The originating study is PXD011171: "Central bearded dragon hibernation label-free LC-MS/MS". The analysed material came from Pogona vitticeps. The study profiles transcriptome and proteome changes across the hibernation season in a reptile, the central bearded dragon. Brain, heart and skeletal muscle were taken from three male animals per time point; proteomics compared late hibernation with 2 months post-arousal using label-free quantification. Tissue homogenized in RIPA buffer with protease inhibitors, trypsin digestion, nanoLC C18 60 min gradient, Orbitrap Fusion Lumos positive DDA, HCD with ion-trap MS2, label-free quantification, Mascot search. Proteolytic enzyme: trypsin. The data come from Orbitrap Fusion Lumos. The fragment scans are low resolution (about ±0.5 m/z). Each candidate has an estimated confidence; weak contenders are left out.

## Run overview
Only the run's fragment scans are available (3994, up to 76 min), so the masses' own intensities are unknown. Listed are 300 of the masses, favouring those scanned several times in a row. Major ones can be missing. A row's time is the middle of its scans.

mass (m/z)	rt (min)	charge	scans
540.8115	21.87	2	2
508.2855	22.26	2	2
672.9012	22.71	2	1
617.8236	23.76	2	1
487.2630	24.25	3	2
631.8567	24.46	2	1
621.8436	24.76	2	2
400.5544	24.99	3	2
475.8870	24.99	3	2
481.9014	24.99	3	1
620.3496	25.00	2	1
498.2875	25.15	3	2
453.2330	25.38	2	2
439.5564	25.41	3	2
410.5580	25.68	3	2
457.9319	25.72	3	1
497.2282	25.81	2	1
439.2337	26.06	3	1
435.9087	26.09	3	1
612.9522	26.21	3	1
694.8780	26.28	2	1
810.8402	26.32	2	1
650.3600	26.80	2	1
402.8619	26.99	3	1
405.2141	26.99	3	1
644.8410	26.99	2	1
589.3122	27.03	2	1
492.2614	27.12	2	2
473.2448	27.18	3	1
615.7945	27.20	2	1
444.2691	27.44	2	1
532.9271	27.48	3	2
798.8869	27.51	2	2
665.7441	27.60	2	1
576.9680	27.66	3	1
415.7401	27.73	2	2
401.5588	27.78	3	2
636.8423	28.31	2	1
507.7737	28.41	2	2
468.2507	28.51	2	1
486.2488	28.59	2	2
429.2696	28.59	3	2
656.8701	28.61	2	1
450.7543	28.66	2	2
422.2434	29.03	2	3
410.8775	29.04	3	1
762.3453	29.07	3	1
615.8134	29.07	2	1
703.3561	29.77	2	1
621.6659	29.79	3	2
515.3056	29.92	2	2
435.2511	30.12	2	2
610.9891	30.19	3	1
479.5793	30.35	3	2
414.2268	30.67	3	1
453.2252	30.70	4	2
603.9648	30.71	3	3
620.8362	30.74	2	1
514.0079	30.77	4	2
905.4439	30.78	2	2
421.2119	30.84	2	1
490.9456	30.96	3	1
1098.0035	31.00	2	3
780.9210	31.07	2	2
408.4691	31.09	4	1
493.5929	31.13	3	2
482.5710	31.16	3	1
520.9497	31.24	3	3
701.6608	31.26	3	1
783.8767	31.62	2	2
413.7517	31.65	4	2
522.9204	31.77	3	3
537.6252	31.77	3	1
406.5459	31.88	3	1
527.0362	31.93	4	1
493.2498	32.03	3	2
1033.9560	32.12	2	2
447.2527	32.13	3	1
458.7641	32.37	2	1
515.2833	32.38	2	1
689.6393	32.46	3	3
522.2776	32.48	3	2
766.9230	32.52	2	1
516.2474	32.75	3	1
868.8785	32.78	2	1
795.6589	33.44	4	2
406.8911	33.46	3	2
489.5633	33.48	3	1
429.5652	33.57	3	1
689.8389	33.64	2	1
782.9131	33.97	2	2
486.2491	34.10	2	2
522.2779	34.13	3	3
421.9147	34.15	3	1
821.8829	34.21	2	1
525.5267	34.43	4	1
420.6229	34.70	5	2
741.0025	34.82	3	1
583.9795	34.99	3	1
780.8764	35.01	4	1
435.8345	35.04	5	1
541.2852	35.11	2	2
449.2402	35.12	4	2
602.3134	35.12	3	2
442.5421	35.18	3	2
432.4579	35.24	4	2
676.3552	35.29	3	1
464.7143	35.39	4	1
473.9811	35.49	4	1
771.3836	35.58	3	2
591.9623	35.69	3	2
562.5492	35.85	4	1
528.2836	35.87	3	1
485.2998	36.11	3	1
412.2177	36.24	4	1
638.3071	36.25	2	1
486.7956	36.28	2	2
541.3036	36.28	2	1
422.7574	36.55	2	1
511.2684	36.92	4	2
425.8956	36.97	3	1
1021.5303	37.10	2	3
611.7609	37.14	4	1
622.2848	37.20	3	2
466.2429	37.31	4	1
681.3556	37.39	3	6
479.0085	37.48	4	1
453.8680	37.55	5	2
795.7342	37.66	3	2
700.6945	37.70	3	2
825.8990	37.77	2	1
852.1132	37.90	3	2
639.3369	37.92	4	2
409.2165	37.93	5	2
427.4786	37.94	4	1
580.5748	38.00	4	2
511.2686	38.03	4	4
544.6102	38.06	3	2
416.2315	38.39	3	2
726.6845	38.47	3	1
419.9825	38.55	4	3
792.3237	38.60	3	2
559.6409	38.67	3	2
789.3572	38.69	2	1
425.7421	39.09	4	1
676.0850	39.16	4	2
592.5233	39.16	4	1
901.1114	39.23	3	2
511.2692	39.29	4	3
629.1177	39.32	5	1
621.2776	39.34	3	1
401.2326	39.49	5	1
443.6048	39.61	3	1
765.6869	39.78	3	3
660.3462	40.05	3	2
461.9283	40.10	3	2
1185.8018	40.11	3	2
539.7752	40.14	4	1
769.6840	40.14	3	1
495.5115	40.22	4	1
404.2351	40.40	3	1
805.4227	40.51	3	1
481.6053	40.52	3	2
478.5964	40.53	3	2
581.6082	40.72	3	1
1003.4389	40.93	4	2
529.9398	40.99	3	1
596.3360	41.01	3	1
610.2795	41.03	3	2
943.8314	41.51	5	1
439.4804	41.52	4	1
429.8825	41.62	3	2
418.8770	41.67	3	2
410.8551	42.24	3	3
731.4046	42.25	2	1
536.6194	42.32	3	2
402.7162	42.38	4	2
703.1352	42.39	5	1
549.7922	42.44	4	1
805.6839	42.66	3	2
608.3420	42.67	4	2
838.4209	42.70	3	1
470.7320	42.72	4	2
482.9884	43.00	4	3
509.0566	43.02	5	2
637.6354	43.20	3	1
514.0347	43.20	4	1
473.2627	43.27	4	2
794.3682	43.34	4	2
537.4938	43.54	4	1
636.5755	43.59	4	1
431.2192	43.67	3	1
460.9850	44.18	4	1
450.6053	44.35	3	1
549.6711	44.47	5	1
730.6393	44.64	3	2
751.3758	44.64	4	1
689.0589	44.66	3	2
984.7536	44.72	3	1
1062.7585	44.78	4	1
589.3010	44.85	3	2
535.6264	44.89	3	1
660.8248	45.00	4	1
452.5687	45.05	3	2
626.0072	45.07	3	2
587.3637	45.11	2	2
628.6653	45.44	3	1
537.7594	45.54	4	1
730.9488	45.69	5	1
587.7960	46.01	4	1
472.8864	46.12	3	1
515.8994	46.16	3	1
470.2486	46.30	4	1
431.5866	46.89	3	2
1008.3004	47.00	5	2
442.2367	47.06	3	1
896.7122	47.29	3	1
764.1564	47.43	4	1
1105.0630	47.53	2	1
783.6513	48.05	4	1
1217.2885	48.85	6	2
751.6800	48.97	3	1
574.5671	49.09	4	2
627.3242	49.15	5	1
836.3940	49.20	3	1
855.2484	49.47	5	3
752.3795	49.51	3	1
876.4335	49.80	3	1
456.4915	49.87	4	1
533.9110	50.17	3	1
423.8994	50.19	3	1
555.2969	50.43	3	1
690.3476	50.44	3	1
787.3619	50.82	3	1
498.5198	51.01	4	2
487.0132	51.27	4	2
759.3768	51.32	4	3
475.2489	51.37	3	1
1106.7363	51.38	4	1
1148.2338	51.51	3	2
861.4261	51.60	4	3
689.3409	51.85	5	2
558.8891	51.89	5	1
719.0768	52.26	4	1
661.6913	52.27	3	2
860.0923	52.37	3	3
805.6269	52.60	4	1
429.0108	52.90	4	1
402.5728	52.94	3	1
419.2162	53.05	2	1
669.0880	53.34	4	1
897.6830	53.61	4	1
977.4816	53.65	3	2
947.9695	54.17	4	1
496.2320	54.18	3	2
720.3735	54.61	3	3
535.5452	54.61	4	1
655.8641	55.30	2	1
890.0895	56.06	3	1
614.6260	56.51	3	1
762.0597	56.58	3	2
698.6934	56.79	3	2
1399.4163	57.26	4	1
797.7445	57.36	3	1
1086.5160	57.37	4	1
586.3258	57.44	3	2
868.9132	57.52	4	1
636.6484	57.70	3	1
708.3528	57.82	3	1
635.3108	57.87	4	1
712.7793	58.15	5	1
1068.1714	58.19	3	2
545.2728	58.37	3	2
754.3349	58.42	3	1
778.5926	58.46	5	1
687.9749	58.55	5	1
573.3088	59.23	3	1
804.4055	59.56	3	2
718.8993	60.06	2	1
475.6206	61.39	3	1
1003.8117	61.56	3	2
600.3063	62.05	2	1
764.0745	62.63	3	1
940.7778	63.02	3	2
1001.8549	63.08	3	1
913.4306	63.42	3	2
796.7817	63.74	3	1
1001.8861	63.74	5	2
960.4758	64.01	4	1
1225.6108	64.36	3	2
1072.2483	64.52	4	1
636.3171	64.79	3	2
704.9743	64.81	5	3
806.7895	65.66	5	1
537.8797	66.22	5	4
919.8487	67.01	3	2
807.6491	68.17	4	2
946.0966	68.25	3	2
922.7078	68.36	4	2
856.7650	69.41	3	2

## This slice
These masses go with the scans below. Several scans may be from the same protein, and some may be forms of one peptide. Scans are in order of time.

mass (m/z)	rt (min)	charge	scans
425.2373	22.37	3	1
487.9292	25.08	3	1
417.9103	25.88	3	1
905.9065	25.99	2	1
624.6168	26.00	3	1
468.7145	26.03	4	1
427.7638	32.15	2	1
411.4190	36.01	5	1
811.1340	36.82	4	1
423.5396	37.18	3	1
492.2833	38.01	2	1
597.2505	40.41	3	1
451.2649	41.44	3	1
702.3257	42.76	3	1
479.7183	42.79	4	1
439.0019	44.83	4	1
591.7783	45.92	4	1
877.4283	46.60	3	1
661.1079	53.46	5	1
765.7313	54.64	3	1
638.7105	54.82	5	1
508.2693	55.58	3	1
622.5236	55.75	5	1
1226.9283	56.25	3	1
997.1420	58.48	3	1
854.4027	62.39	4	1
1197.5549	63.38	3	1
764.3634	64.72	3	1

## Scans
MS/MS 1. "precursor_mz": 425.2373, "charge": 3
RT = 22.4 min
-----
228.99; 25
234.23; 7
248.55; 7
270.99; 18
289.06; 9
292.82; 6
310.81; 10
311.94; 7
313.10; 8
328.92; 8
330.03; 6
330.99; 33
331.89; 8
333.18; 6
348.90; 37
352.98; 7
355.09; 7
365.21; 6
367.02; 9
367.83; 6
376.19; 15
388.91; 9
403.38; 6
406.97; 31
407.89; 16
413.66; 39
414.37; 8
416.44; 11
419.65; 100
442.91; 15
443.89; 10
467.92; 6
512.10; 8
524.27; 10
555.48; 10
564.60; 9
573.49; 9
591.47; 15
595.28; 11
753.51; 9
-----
Candidate: QQRQAASKAASK (99%)
Fragment annotation: y2 at 234.23; y4 at 376.19; p-H2O+++ at 419.65; b10-H2O++ at 512.10; b4-NH3 at 524.27; b11-H2O++ at 555.48; b11++ or y11-H2O++ at 564.60; y11++ at 573.49; y6 at 591.47

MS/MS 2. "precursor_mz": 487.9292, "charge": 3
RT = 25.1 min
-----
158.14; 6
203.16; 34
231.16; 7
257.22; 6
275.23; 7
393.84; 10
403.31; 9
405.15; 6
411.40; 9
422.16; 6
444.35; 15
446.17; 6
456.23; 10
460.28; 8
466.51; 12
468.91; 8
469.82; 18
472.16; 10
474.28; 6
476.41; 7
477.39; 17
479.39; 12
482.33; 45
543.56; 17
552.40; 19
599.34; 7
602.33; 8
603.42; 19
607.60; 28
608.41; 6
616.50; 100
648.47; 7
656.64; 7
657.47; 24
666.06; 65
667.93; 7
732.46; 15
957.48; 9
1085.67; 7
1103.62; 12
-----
Candidate: no peptide assigned

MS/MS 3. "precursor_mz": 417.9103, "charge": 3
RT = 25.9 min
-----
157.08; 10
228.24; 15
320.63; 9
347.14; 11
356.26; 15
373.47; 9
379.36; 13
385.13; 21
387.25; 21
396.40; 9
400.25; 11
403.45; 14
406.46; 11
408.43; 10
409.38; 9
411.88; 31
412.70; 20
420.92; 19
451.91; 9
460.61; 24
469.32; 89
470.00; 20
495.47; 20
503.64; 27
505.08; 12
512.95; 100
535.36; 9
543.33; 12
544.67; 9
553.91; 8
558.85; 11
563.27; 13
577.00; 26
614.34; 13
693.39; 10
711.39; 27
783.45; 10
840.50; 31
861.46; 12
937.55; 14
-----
Candidate: VKSPGSGHVKQK (99%)
Fragment annotation: b2 at 228.24; y3 at 403.45; y8++ at 420.92; b5 or y9++ at 469.32; y10++ at 512.95; y11++ at 577.00; y7 at 783.45; y8 at 840.50; y9 at 937.55

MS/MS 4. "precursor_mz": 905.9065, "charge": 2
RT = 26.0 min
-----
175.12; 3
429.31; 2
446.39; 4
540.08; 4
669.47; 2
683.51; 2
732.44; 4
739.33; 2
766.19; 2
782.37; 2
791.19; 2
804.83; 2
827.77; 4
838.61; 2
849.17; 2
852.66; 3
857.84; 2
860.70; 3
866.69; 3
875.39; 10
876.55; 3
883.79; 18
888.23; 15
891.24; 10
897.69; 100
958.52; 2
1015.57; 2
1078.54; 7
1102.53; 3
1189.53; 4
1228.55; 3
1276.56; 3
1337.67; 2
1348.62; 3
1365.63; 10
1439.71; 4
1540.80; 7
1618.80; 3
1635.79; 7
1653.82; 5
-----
Candidate: NRTYSSSGSSGGSHPSSR (99%)
Fragment annotation: y1 at 175.12; y4 at 446.39; y10 at 958.52; y11 at 1015.57; y12 at 1102.53; y13 at 1189.53; b13 at 1228.55; y14 at 1276.56; a14 at 1337.67; b14-NH3 at 1348.62; b14 at 1365.63; y15 at 1439.71; y16 at 1540.80; b17-H2O at 1618.80

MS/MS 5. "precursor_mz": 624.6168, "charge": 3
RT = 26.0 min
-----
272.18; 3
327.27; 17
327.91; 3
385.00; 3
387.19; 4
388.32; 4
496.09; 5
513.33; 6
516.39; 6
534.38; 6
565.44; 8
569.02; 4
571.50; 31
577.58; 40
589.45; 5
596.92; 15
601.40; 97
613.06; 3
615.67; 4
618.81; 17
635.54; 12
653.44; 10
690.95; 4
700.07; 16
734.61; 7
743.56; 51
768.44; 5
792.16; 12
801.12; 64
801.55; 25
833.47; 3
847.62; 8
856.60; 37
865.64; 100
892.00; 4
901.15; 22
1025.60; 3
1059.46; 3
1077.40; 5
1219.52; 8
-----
Candidate: AAEDSEDEKEDHKNVR (99%)
Fragment annotation: b3 at 272.18; y5++ at 327.27; y6++ at 385.00; b4 at 387.19; y8++ at 513.33; y4 at 516.39; y9-H2O++ at 569.02; y14+++ or y9++ at 577.58; b11-H2O++ or y15+++ at 601.40; p-H2O+++ at 618.81; y10++ at 635.54; y5 at 653.44; y11-H2O++ at 690.95; y11++ at 700.07; y12++ at 743.56; y6 at 768.44; y13-H2O++ at 792.16; y13++ at 801.12; y14-H2O++ at 856.60; y14++ at 865.64; y15-H2O++ at 892.00; y15++ at 901.15; y8 at 1025.60; b11 at 1219.52

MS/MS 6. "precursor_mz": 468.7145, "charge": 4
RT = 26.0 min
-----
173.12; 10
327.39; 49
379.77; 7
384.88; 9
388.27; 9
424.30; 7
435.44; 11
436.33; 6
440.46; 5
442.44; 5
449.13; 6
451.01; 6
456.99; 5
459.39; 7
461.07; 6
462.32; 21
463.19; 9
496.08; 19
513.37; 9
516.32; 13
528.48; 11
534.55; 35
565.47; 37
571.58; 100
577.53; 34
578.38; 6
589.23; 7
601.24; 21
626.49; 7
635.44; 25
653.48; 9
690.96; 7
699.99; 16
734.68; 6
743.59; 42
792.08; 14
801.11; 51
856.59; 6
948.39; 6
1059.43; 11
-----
Same neutral mass as scan 5, at another charge and at about the same time. The peaks in common include that scan's y4, y5, y5++, y6++, y8++, y11++, y12++ and y13++.
Candidate: AAEDSEDEKEDHKNVR (99%)
Fragment annotation: y5++ at 327.39; y6++ at 384.88; y3 at 388.27; y12+++ at 496.08; y8++ at 513.37; y4 at 516.32; y13+++ at 534.55; y14+++ or y9++ at 577.53; y15+++ or b11-H2O++ at 601.24; y10-H2O++ at 626.49; y10++ or y5-H2O at 635.44; y5 at 653.48; y11-H2O++ at 690.96; y11++ at 699.99; y12++ at 743.59; y13-H2O++ at 792.08; y13++ at 801.11; y14-H2O++ at 856.59

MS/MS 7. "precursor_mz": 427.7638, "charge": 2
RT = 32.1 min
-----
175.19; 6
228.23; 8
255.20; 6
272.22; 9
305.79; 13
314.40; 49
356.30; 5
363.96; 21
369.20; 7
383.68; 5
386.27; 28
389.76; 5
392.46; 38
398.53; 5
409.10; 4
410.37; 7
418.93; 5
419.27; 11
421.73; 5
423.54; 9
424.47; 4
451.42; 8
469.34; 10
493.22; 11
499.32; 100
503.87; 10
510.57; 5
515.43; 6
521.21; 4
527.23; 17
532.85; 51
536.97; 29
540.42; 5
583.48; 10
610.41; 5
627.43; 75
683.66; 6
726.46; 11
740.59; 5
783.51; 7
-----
Candidate: AGVKINPR (99%)
Fragment annotation: y1 at 175.19; b3 at 228.23; y2-NH3 at 255.20; y2 at 272.22; y5++ at 314.40; b4 at 356.30; y6++ at 363.96; y3-NH3 at 369.20; y3 at 386.27; y7++ at 392.46; p-H2O++ at 418.93; b5-H2O at 451.42; b5 at 469.34; y4 at 499.32; b6 at 583.48; y5-NH3 at 610.41; y5 at 627.43; y6 at 726.46; y7 at 783.51

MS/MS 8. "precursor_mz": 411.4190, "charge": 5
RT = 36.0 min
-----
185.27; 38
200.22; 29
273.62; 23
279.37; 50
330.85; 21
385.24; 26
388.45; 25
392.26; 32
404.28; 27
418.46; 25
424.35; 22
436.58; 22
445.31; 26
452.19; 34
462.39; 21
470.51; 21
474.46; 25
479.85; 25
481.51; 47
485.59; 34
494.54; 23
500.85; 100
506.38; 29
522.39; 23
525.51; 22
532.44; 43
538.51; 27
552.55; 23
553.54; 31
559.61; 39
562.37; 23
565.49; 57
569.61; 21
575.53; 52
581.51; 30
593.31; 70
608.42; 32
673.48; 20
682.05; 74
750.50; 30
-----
Candidate: VIVEIHGAETDNDKKQTR (99%)
Fragment annotation: a2 at 185.27; y5++ at 330.85; y6++ at 388.45; y3 at 404.28; y7++ at 445.31; y13+++ at 500.85; b10++ at 525.51; y4 at 532.44; y14+++ at 538.51; y9++ at 553.54; y15+++ at 581.51; b16+++ at 593.31; y12++ at 682.05; y13++ at 750.50

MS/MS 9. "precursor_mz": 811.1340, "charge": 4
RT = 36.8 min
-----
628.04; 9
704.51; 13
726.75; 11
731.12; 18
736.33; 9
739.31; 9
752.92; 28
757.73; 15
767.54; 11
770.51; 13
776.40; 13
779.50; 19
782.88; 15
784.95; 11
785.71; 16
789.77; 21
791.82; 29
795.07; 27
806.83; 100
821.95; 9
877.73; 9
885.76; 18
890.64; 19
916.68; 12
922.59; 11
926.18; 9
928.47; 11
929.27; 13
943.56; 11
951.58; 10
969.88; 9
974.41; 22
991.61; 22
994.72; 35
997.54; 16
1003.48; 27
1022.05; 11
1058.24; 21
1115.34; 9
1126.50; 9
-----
Candidate: SFSHESNHSLKSEEQGEEAHTSVSKINSR (99%)
Fragment annotation: b11++ at 628.04; y6 at 704.51; p-H2O++++ at 806.83; y15++ at 821.95; y8 at 890.64; y9 at 991.61; y18++ at 994.72; b18++ at 1022.05; y20++ at 1115.34; b10 at 1126.50

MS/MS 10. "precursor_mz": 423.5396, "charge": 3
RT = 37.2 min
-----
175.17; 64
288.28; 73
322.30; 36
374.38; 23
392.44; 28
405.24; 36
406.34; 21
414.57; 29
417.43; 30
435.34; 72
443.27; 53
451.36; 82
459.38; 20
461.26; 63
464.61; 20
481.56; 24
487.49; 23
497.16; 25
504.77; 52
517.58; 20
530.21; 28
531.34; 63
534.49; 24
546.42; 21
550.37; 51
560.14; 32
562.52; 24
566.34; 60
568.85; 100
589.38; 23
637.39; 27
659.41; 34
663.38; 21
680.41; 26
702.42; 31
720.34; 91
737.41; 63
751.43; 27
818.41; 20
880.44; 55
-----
Candidate: KMNSAGNDYLR (99%)
Fragment annotation: y1 at 175.17; y2 at 288.28; b4-H2O at 443.27; y3 at 451.36; b4 at 461.26; y4 at 566.34; b6 at 589.38; y5-NH3 at 663.38; y5 at 680.41; y6 at 737.41; b8 at 818.41

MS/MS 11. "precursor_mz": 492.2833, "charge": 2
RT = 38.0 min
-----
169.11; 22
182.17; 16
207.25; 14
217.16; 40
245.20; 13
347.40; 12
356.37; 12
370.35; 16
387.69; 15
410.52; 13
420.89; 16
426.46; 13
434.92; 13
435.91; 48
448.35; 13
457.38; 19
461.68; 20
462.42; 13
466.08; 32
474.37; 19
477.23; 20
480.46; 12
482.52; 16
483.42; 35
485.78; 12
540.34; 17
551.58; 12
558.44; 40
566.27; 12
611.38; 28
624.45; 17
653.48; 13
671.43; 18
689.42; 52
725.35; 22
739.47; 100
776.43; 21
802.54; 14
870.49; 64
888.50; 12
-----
Candidate: IMKKTSLY (99%)
Fragment annotation: y1 at 182.17; a2 at 217.16; b2 at 245.20; y6++ at 370.35; y7++ at 435.91; y5 at 611.38; b6-H2O at 671.43; b6 at 689.42; y6 at 739.47; b7 at 802.54; y7 at 870.49

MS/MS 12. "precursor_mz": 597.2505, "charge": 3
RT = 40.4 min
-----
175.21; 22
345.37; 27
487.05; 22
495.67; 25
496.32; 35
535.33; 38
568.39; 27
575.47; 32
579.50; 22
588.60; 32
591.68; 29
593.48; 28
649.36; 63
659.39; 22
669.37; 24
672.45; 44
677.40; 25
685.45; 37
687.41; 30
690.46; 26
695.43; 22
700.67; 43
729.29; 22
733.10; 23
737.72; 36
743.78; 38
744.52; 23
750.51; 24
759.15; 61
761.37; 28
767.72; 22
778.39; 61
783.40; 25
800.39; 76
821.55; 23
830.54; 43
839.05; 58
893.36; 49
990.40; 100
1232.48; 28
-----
Candidate: LC[Carbamidomethyl]FHNQPDENNMDR (99%)
Fragment annotation: y1 at 175.21; y8++ at 495.67; y4 at 535.33; p-H2O+++ at 591.68; y5 at 649.36; b5 at 672.45; y11++ or b11++ at 685.45; y12++ at 759.15; y6-NH3 at 761.37; y6 at 778.39; b6-NH3 at 783.40; b6 at 800.39; y13++ at 839.05; y7 at 893.36; y8 at 990.40; y10 at 1232.48

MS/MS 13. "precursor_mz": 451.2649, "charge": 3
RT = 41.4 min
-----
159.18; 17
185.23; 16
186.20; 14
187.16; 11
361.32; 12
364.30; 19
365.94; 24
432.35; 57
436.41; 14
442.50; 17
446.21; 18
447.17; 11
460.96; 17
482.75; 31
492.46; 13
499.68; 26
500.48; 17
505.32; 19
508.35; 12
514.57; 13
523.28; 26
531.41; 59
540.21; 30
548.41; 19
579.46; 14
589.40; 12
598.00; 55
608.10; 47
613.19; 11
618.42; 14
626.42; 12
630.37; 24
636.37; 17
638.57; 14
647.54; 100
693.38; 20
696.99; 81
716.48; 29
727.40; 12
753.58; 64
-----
Candidate: HGLQSLGKVAVSR (99%)
Fragment annotation: y3 at 361.32; y4 at 432.35; b9++ at 460.96; b5-H2O at 505.32; b5 at 523.28; y5 at 531.41; y11++ at 579.46; b12++ at 589.40; y12++ at 608.10; b6 at 636.37; b7 at 693.38; y7 at 716.48

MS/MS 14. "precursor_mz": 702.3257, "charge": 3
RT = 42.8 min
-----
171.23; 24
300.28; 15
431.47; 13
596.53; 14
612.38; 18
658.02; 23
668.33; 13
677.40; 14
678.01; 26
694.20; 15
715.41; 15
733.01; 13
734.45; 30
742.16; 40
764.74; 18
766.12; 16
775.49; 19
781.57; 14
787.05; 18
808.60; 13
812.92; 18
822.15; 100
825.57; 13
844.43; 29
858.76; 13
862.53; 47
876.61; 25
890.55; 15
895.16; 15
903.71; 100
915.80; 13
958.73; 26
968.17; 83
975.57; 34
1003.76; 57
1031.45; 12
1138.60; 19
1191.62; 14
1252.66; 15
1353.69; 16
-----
Candidate: VAEYC[Carbamidomethyl]ETNYIQSTDKQR (99%)
Fragment annotation: b2 at 171.23; b3 at 300.28; y3 at 431.47; y11++ or b11-H2O++ at 677.40; y12-H2O++ at 733.01; y6 at 734.45; y12++ at 742.16; y13-H2O++ at 812.92; y13++ at 822.15; y7-H2O at 844.43; y7 at 862.53; y14++ at 903.71; y15++ at 968.17; y8 at 975.57; y16++ at 1003.76; y9 at 1138.60; y10 at 1252.66; y11 at 1353.69

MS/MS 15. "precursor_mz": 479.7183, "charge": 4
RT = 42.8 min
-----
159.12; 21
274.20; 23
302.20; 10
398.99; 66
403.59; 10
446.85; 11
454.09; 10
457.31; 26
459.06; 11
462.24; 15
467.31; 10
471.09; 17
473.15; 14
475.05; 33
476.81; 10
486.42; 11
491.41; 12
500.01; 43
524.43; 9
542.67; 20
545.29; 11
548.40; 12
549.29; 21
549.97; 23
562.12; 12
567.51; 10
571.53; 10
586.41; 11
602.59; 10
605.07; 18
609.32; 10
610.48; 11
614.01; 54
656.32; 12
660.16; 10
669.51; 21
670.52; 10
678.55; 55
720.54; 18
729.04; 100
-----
Candidate: SADWTEEVSDHRGEAAR (99%)
Fragment annotation: b3 at 274.20; y7++ at 398.99; y9++ at 500.01; y10++ at 549.29; y16+++ at 610.48; y11++ at 614.01; y12++ at 678.55; y13++ at 729.04

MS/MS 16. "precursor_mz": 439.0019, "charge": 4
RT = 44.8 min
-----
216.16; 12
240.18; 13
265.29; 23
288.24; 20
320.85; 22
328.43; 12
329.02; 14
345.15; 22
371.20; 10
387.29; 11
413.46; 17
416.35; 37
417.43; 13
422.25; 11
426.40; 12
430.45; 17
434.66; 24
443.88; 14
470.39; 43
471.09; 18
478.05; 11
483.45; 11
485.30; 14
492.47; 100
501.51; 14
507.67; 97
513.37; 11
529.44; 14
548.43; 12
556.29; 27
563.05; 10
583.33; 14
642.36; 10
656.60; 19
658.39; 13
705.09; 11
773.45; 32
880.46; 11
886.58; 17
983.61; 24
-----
Candidate: SKEPAEKPLDELKIR (99%)
Fragment annotation: b2 at 216.16; y4++ at 265.29; y2 at 288.24; b3 at 345.15; y6++ at 387.29; y3 at 416.35; y3 iso1 at 417.43; y7++ at 443.88; y12+++ at 470.39; a5 at 485.30; y8++ at 492.47; b5 or y13+++ at 513.37; y4 at 529.44; b10++ at 548.43; y9++ or y14+++ at 556.29; b6 at 642.36; y11++ at 656.60; y5 at 658.39; y12++ at 705.09; y6 at 773.45; y7 at 886.58; y8 at 983.61

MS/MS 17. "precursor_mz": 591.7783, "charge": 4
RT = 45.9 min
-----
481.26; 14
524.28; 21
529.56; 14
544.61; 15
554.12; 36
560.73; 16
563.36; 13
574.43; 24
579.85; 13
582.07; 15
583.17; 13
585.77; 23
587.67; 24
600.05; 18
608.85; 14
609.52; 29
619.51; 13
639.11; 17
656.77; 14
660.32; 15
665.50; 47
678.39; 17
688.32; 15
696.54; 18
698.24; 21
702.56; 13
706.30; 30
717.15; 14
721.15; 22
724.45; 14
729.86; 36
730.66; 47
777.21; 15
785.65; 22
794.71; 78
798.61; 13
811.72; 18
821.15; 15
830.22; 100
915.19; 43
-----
Candidate: NC[Carbamidomethyl]TC[Carbamidomethyl]GLAEELEQEKKSSQPR (99%)
Fragment annotation: y5 at 574.43; y10++ at 608.85; y11++ at 665.50; b6-H2O at 688.32; y6 at 702.56; b6 at 706.30; y12++ at 729.86; b7 at 777.21; y13++ at 794.71; y14++ at 830.22; y16++ at 915.19

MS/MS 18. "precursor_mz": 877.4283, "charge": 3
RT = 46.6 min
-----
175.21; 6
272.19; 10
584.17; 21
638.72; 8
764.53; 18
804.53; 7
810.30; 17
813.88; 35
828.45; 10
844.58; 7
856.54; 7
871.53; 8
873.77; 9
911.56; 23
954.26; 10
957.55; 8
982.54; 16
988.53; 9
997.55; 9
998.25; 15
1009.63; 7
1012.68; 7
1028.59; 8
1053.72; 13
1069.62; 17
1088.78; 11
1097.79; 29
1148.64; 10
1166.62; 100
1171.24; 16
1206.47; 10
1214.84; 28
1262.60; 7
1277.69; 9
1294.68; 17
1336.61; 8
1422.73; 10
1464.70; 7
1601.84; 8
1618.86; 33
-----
Candidate: TTSFAESC[Carbamidomethyl]KPVQQPSAFGSMKVSR (99%)
Fragment annotation: b3-H2O at 272.19; y11++ at 584.17; y12-H2O++ at 638.72; y7 at 764.53; y22+++ or y15++ at 810.30; p-H2O+++ at 871.53; y16++ at 873.77; y8 at 911.56; y17++ at 954.26; y9 at 982.54; y18-H2O++ at 988.53; y18++ at 997.55; y10 at 1069.62; y20-H2O++ at 1088.78; y20++ at 1097.79; y11-H2O at 1148.64; y11 at 1166.62; y21++ at 1171.24; y22++ at 1214.84; y12-NH3 at 1277.69; y12 at 1294.68; b12 at 1336.61; y13 at 1422.73; b13 at 1464.70; y15-NH3 at 1601.84; y15 at 1618.86

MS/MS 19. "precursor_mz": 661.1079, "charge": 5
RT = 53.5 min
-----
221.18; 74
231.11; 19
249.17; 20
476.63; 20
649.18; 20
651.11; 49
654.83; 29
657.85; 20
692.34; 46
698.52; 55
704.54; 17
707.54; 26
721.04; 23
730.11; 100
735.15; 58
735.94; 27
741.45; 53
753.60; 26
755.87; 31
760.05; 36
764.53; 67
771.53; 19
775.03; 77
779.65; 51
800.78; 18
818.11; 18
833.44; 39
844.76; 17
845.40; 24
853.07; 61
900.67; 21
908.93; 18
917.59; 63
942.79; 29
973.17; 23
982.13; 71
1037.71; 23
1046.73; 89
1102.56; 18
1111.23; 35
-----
Candidate: none found

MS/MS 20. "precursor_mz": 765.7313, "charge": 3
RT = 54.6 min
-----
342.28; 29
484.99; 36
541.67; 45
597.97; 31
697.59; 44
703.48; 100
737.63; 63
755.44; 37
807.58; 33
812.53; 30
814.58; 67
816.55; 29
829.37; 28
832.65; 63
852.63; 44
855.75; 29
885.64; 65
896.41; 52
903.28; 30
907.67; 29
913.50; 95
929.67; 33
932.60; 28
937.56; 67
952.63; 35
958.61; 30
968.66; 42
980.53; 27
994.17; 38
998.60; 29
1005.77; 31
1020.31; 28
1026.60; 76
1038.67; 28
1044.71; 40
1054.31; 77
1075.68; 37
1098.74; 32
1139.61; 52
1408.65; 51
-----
Candidate: GMPAFKPGEKILLTENNLHDA (99%)
Fragment annotation: y3 at 342.28; y19+++ at 703.48; y13++ at 755.44; y7 at 812.53; y15++ at 832.65; y16++ at 896.41; y8 at 913.50; y18++ at 1005.77; y9 at 1026.60; y19++ at 1054.31; y10 at 1139.61

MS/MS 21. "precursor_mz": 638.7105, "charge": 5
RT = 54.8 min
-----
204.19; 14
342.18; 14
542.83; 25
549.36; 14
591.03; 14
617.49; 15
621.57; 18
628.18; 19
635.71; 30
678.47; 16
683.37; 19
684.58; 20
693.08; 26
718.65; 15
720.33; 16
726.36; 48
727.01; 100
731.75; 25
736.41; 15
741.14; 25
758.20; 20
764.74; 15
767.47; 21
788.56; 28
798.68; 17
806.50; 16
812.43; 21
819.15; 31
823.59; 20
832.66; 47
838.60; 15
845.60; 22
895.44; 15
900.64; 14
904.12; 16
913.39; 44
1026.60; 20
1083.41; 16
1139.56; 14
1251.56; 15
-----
Against scan 20, this peptide measures about 894.34 Da heavier. The peaks in common include that scan's y3, y8, y9, y10 and y15++.
Candidate: C[Carbamidomethyl]ASC[Carbamidomethyl]PYRGMPAFKPGEKILLTENNLHDA (90%)
Fragment annotation: a2 at 204.19; y3 at 342.18; b10++ at 591.03; y6 at 683.37; b18+++ at 684.58; y7 or b14++ at 812.43; y15-H2O++ at 823.59; y15++ at 832.66; b7 at 895.44; y8 at 913.39; y9 at 1026.60; b9 at 1083.41; y10 at 1139.56; b11 at 1251.56

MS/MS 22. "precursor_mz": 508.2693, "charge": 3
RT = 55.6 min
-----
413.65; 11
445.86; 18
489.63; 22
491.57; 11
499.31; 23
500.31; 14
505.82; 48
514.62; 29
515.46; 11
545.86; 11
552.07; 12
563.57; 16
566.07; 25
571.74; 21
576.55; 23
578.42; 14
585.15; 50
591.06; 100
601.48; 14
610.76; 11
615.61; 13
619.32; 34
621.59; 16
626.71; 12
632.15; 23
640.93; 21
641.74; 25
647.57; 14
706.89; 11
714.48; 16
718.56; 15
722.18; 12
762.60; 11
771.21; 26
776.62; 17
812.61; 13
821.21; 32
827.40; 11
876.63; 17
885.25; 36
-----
Candidate: IEYAVAEGAKNVMK (90%)
Fragment annotation: y4 at 491.57; b5 at 576.55; y5-H2O at 601.48; y5 at 619.32; y12++ at 640.93; b6 at 647.57; b7 at 776.62; y8 at 876.63

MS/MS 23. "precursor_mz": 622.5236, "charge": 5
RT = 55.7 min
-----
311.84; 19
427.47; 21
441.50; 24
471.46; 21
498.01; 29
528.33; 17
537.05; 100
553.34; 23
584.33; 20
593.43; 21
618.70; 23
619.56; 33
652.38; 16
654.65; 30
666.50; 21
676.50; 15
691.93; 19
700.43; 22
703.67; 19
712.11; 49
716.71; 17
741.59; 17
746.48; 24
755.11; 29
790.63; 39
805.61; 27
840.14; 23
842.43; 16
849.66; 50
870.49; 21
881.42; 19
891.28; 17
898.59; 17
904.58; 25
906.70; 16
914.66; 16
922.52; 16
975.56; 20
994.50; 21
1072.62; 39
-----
Candidate: AQRLDC[Carbamidomethyl]HILEADC[Carbamidomethyl]DILIPAASEKQLTK (99%)
Fragment annotation: b7++ at 441.50; b8++ at 498.01; y10++ at 537.05; b5 at 584.33; y11++ at 593.43; b11++ at 654.65; b12++ or b18+++ at 712.11; y6 at 746.48; y14-H2O++ at 755.11; b14++ at 849.66; b7 at 881.42; y8 at 904.58; y9 at 975.56; b8 at 994.50; y10 at 1072.62

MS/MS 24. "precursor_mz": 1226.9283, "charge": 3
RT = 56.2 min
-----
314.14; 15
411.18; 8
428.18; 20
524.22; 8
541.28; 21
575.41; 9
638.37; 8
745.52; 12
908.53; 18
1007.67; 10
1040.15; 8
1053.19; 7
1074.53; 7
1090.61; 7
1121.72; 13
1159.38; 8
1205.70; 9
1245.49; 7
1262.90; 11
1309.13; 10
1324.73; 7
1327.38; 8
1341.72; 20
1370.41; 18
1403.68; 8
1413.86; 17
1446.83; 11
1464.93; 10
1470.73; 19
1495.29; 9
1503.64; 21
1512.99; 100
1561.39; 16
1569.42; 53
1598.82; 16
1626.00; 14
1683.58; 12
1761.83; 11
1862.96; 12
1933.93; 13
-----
Candidate: NAQNINPTSSQNSQNFATYKEGYNVYGIESVKI (99%)
Fragment annotation: b3 at 314.14; b4-NH3 at 411.18; b4 at 428.18; b5-NH3 at 524.22; b5 at 541.28; y5 at 575.41; b6-NH3 at 638.37; y7 at 745.52; y8 at 908.53; y9 at 1007.67; y10 at 1121.72; y31-H2O+++ at 1159.38; y21++ at 1205.70; y22++ at 1262.90; y12-NH3 at 1324.73; y12 at 1341.72; y24++ at 1370.41; y25++ at 1413.86; y13 at 1470.73; y27-H2O++ at 1503.64; y27++ at 1512.99; y28++ at 1569.42; y14 at 1598.82; y30++ at 1683.58; y15 at 1761.83; y16 at 1862.96; y17 at 1933.93

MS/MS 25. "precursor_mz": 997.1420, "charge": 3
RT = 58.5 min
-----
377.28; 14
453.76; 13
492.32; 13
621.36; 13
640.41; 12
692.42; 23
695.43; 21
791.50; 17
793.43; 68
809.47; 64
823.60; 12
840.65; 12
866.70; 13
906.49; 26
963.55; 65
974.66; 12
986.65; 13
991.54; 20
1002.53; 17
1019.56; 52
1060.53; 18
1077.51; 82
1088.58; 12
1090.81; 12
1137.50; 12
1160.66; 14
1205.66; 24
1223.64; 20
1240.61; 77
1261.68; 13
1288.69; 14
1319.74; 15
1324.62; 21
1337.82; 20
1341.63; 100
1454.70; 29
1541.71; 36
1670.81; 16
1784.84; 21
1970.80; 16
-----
Candidate: TQHNTLNPIWNESLTYNGITAEDMAR (99%)
Fragment annotation: y3 at 377.28; b8++ or y8++ at 453.76; y4 at 492.32; y5 at 621.36; y6 at 692.42; b6 at 695.43; b7-H2O at 791.50; y7 at 793.43; b7 at 809.47; b15-H2O++ at 866.70; y8 or b8 at 906.49; y9 at 963.55; b9-NH3 at 1002.53; b9 at 1019.56; y10-NH3 at 1060.53; y10 at 1077.51; b10 at 1205.66; y11-NH3 at 1223.64; y11 at 1240.61; b11 at 1319.74; y12-NH3 at 1324.62; y12 at 1341.63; y13 at 1454.70; y14 at 1541.71; y15 at 1670.81; y16 at 1784.84; y17 at 1970.80

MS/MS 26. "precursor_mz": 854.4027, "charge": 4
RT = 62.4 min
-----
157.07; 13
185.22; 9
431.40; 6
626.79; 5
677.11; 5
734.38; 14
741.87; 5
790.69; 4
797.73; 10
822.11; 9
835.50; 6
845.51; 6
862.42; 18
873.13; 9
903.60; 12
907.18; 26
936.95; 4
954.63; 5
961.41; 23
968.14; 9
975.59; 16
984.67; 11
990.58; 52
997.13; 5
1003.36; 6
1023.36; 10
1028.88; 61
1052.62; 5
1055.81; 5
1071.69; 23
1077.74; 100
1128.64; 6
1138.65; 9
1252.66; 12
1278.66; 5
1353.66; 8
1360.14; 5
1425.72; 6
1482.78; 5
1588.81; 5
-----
Against scan 14, the neutral mass is about 1309.63 Da heavier. The peaks in common include scan 14's y9, y10, y11, y12++, y13++, y14++, y15++ and y16++.
Candidate: ALFDSYTNLERVAEYC[Carbamidomethyl]ETNYIQSTDKQR (99%)
Fragment annotation: a2 or y1-H2O at 157.07; b2 at 185.22; y3 at 431.40; y10++ at 626.79; y6 at 734.38; y12++ at 741.87; y19+++ at 797.73; y13++ at 822.11; y7-NH3 at 845.51; y7 at 862.42; y21+++ at 873.13; y14++ at 903.60; y22+++ at 907.18; y23+++ at 961.41; y15++ at 968.14; y8 at 975.59; y24+++ at 990.58; y16++ at 1003.36; y25+++ at 1028.88; y26-H2O+++ at 1071.69; y26+++ at 1077.74; y9 at 1138.65; y10 at 1252.66; y11 at 1353.66; y22++ at 1360.14; y12 at 1482.78

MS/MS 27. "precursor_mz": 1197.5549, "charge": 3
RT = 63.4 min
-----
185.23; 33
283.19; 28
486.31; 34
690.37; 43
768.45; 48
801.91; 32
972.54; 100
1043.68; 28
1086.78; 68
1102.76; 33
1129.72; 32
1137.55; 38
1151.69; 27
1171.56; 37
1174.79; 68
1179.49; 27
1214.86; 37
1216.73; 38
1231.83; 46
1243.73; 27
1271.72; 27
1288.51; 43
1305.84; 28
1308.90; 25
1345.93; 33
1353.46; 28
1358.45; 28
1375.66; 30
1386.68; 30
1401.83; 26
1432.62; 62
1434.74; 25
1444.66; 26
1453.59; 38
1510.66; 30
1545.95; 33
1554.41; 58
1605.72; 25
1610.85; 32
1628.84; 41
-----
Candidate: VIGTLSNSQDFLEHFNC[Carbamidomethyl]PVGSAMNPGKPC[Carbamidomethyl]EVW (90%)
Fragment annotation: a2 at 185.23; y5 at 690.37; y8 at 972.54; b31+++ at 1129.72; y21++ at 1214.86; y11-NH3 at 1271.72; y11 or y22++ at 1288.51; y23++ at 1345.93; b25++ at 1358.45; y12 at 1375.66; b13-H2O or b26++ at 1386.68; y13 at 1432.62; y25-H2O++ at 1444.66; y25++ at 1453.59; y26++ at 1510.66; y27++ at 1554.41; y28++ at 1610.85; y15 at 1628.84

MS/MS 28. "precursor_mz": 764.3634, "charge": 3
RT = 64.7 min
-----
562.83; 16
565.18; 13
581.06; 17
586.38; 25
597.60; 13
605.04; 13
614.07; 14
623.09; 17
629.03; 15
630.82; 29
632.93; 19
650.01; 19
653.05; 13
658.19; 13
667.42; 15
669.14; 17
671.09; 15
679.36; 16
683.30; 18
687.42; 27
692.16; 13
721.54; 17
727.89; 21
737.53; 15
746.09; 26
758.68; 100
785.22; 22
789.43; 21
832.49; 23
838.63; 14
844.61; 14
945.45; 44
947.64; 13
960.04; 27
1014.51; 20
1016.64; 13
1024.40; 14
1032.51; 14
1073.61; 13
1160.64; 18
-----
Candidate: EDKDQVSDDVSKLMDYYLK (99%)
Fragment annotation: y9++ at 581.06; y4 at 586.38; y17+++ or y5-H2O at 683.30; b13-H2O++ or y18+++ at 721.54; p-H2O+++ at 758.68; y6 at 832.49; y14++ at 838.63; b15-H2O++ at 844.61; y7 at 945.45; y16++ at 960.04; b17++ at 1016.64; y17++ at 1024.40; b9 at 1032.51; y8 at 1073.61; y9 at 1160.64

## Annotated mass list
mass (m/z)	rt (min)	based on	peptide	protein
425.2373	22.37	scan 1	QQRQAASKAASK	NUCKS1
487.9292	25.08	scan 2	not assigned	-
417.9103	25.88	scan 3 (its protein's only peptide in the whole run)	VKSPGSGHVKQK	TRIM2 (rests on one peptide)
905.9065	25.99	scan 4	NRTYSSSGSSGGSHPSSR	ABI2
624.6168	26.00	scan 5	AAEDSEDEKEDHKNVR	NUCKS1
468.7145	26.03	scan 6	AAEDSEDEKEDHKNVR	NUCKS1
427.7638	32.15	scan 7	AGVKINPR	GLUD1
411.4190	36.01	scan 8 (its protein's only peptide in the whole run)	VIVEIHGAETDNDKKQTR	PLCD1 (rests on one peptide)
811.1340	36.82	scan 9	SFSHESNHSLKSEEQGEEAHTSVSKINSR	PRRC2C
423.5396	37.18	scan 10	KMNSAGNDYLR	SCG2
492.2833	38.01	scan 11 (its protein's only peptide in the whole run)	IMKKTSLY	CETN2 (rests on one peptide)
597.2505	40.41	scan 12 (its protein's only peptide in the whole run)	LC[Carbamidomethyl]FHNQPDENNMDR	HSPBP1 (rests on one peptide)
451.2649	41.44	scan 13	HGLQSLGKVAVSR	PRRC2C
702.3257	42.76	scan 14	VAEYC[Carbamidomethyl]ETNYIQSTDKQR	ABI2
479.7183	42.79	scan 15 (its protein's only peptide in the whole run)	SADWTEEVSDHRGEAAR	FMN2 (rests on one peptide)
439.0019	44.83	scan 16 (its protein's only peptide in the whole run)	SKEPAEKPLDELKIR	NYAP2 (rests on one peptide)
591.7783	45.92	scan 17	NC[Carbamidomethyl]TC[Carbamidomethyl]GLAEELEQEKKSSQPR	CIAPIN1
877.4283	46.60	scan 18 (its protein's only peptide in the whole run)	TTSFAESC[Carbamidomethyl]KPVQQPSAFGSMKVSR	GSK3B (rests on one peptide)
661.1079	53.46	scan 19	not assigned	-
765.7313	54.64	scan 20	GMPAFKPGEKILLTENNLHDA	CIAPIN1
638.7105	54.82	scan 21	C[Carbamidomethyl]ASC[Carbamidomethyl]PYRGMPAFKPGEKILLTENNLHDA	CIAPIN1
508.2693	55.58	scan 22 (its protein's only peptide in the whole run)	IEYAVAEGAKNVMK	PKN2 (rests on one peptide)
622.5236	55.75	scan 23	AQRLDC[Carbamidomethyl]HILEADC[Carbamidomethyl]DILIPAASEKQLTK	GLUD1
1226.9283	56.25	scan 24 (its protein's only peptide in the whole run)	NAQNINPTSSQNSQNFATYKEGYNVYGIESVKI	GRIA2 (rests on one peptide)
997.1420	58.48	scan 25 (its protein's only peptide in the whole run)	TQHNTLNPIWNESLTYNGITAEDMAR	DOC2A (rests on one peptide)
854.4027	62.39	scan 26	ALFDSYTNLERVAEYC[Carbamidomethyl]ETNYIQSTDKQR	ABI2
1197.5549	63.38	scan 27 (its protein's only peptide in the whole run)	VIGTLSNSQDFLEHFNC[Carbamidomethyl]PVGSAMNPGKPC[Carbamidomethyl]EVW	ECE2 (rests on one peptide)
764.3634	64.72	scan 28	EDKDQVSDDVSKLMDYYLK	SCG2

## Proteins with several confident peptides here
- Scans 1, 5 and 6: 2 peptides of Nuclear ubiquitous casein and cyclin-dependent kinase substrate 1 isoform X1 (NUCKS1, A0A6J0U226). These scans cover residues 124-151 of its 292 residues.
- Scans 4, 14 and 26: 3 peptides of Abl interactor 2 isoform X1 (ABI2, A0ABM5EN77). These scans cover residues 18-45 and 238-255 of its 544 residues.
- Scans 7 and 23: 2 peptides of Glutamate dehydrogenase 1, mitochondrial (GLUD1, A0A6J0ULL7). These scans cover residues 182-189 and 362-388 of its 556 residues.
- Scans 9 and 13: 2 peptides of Protein PRRC2C isoform X1 (PRRC2C, A0A6J0U2U6). These scans cover residues 43-55 and 910-938 of its 2770 residues.
- Scans 10 and 28: 2 peptides of Secretogranin-2 (SCG2, A0A6J0TRH9). These scans cover residues 303-332 of its 613 residues.
- Scans 17, 20 and 21: 3 peptides of Anamorsin (CIAPIN1, A0A6J0TYQ2). These scans cover residues 249-268 and 282-309 of its 309 residues.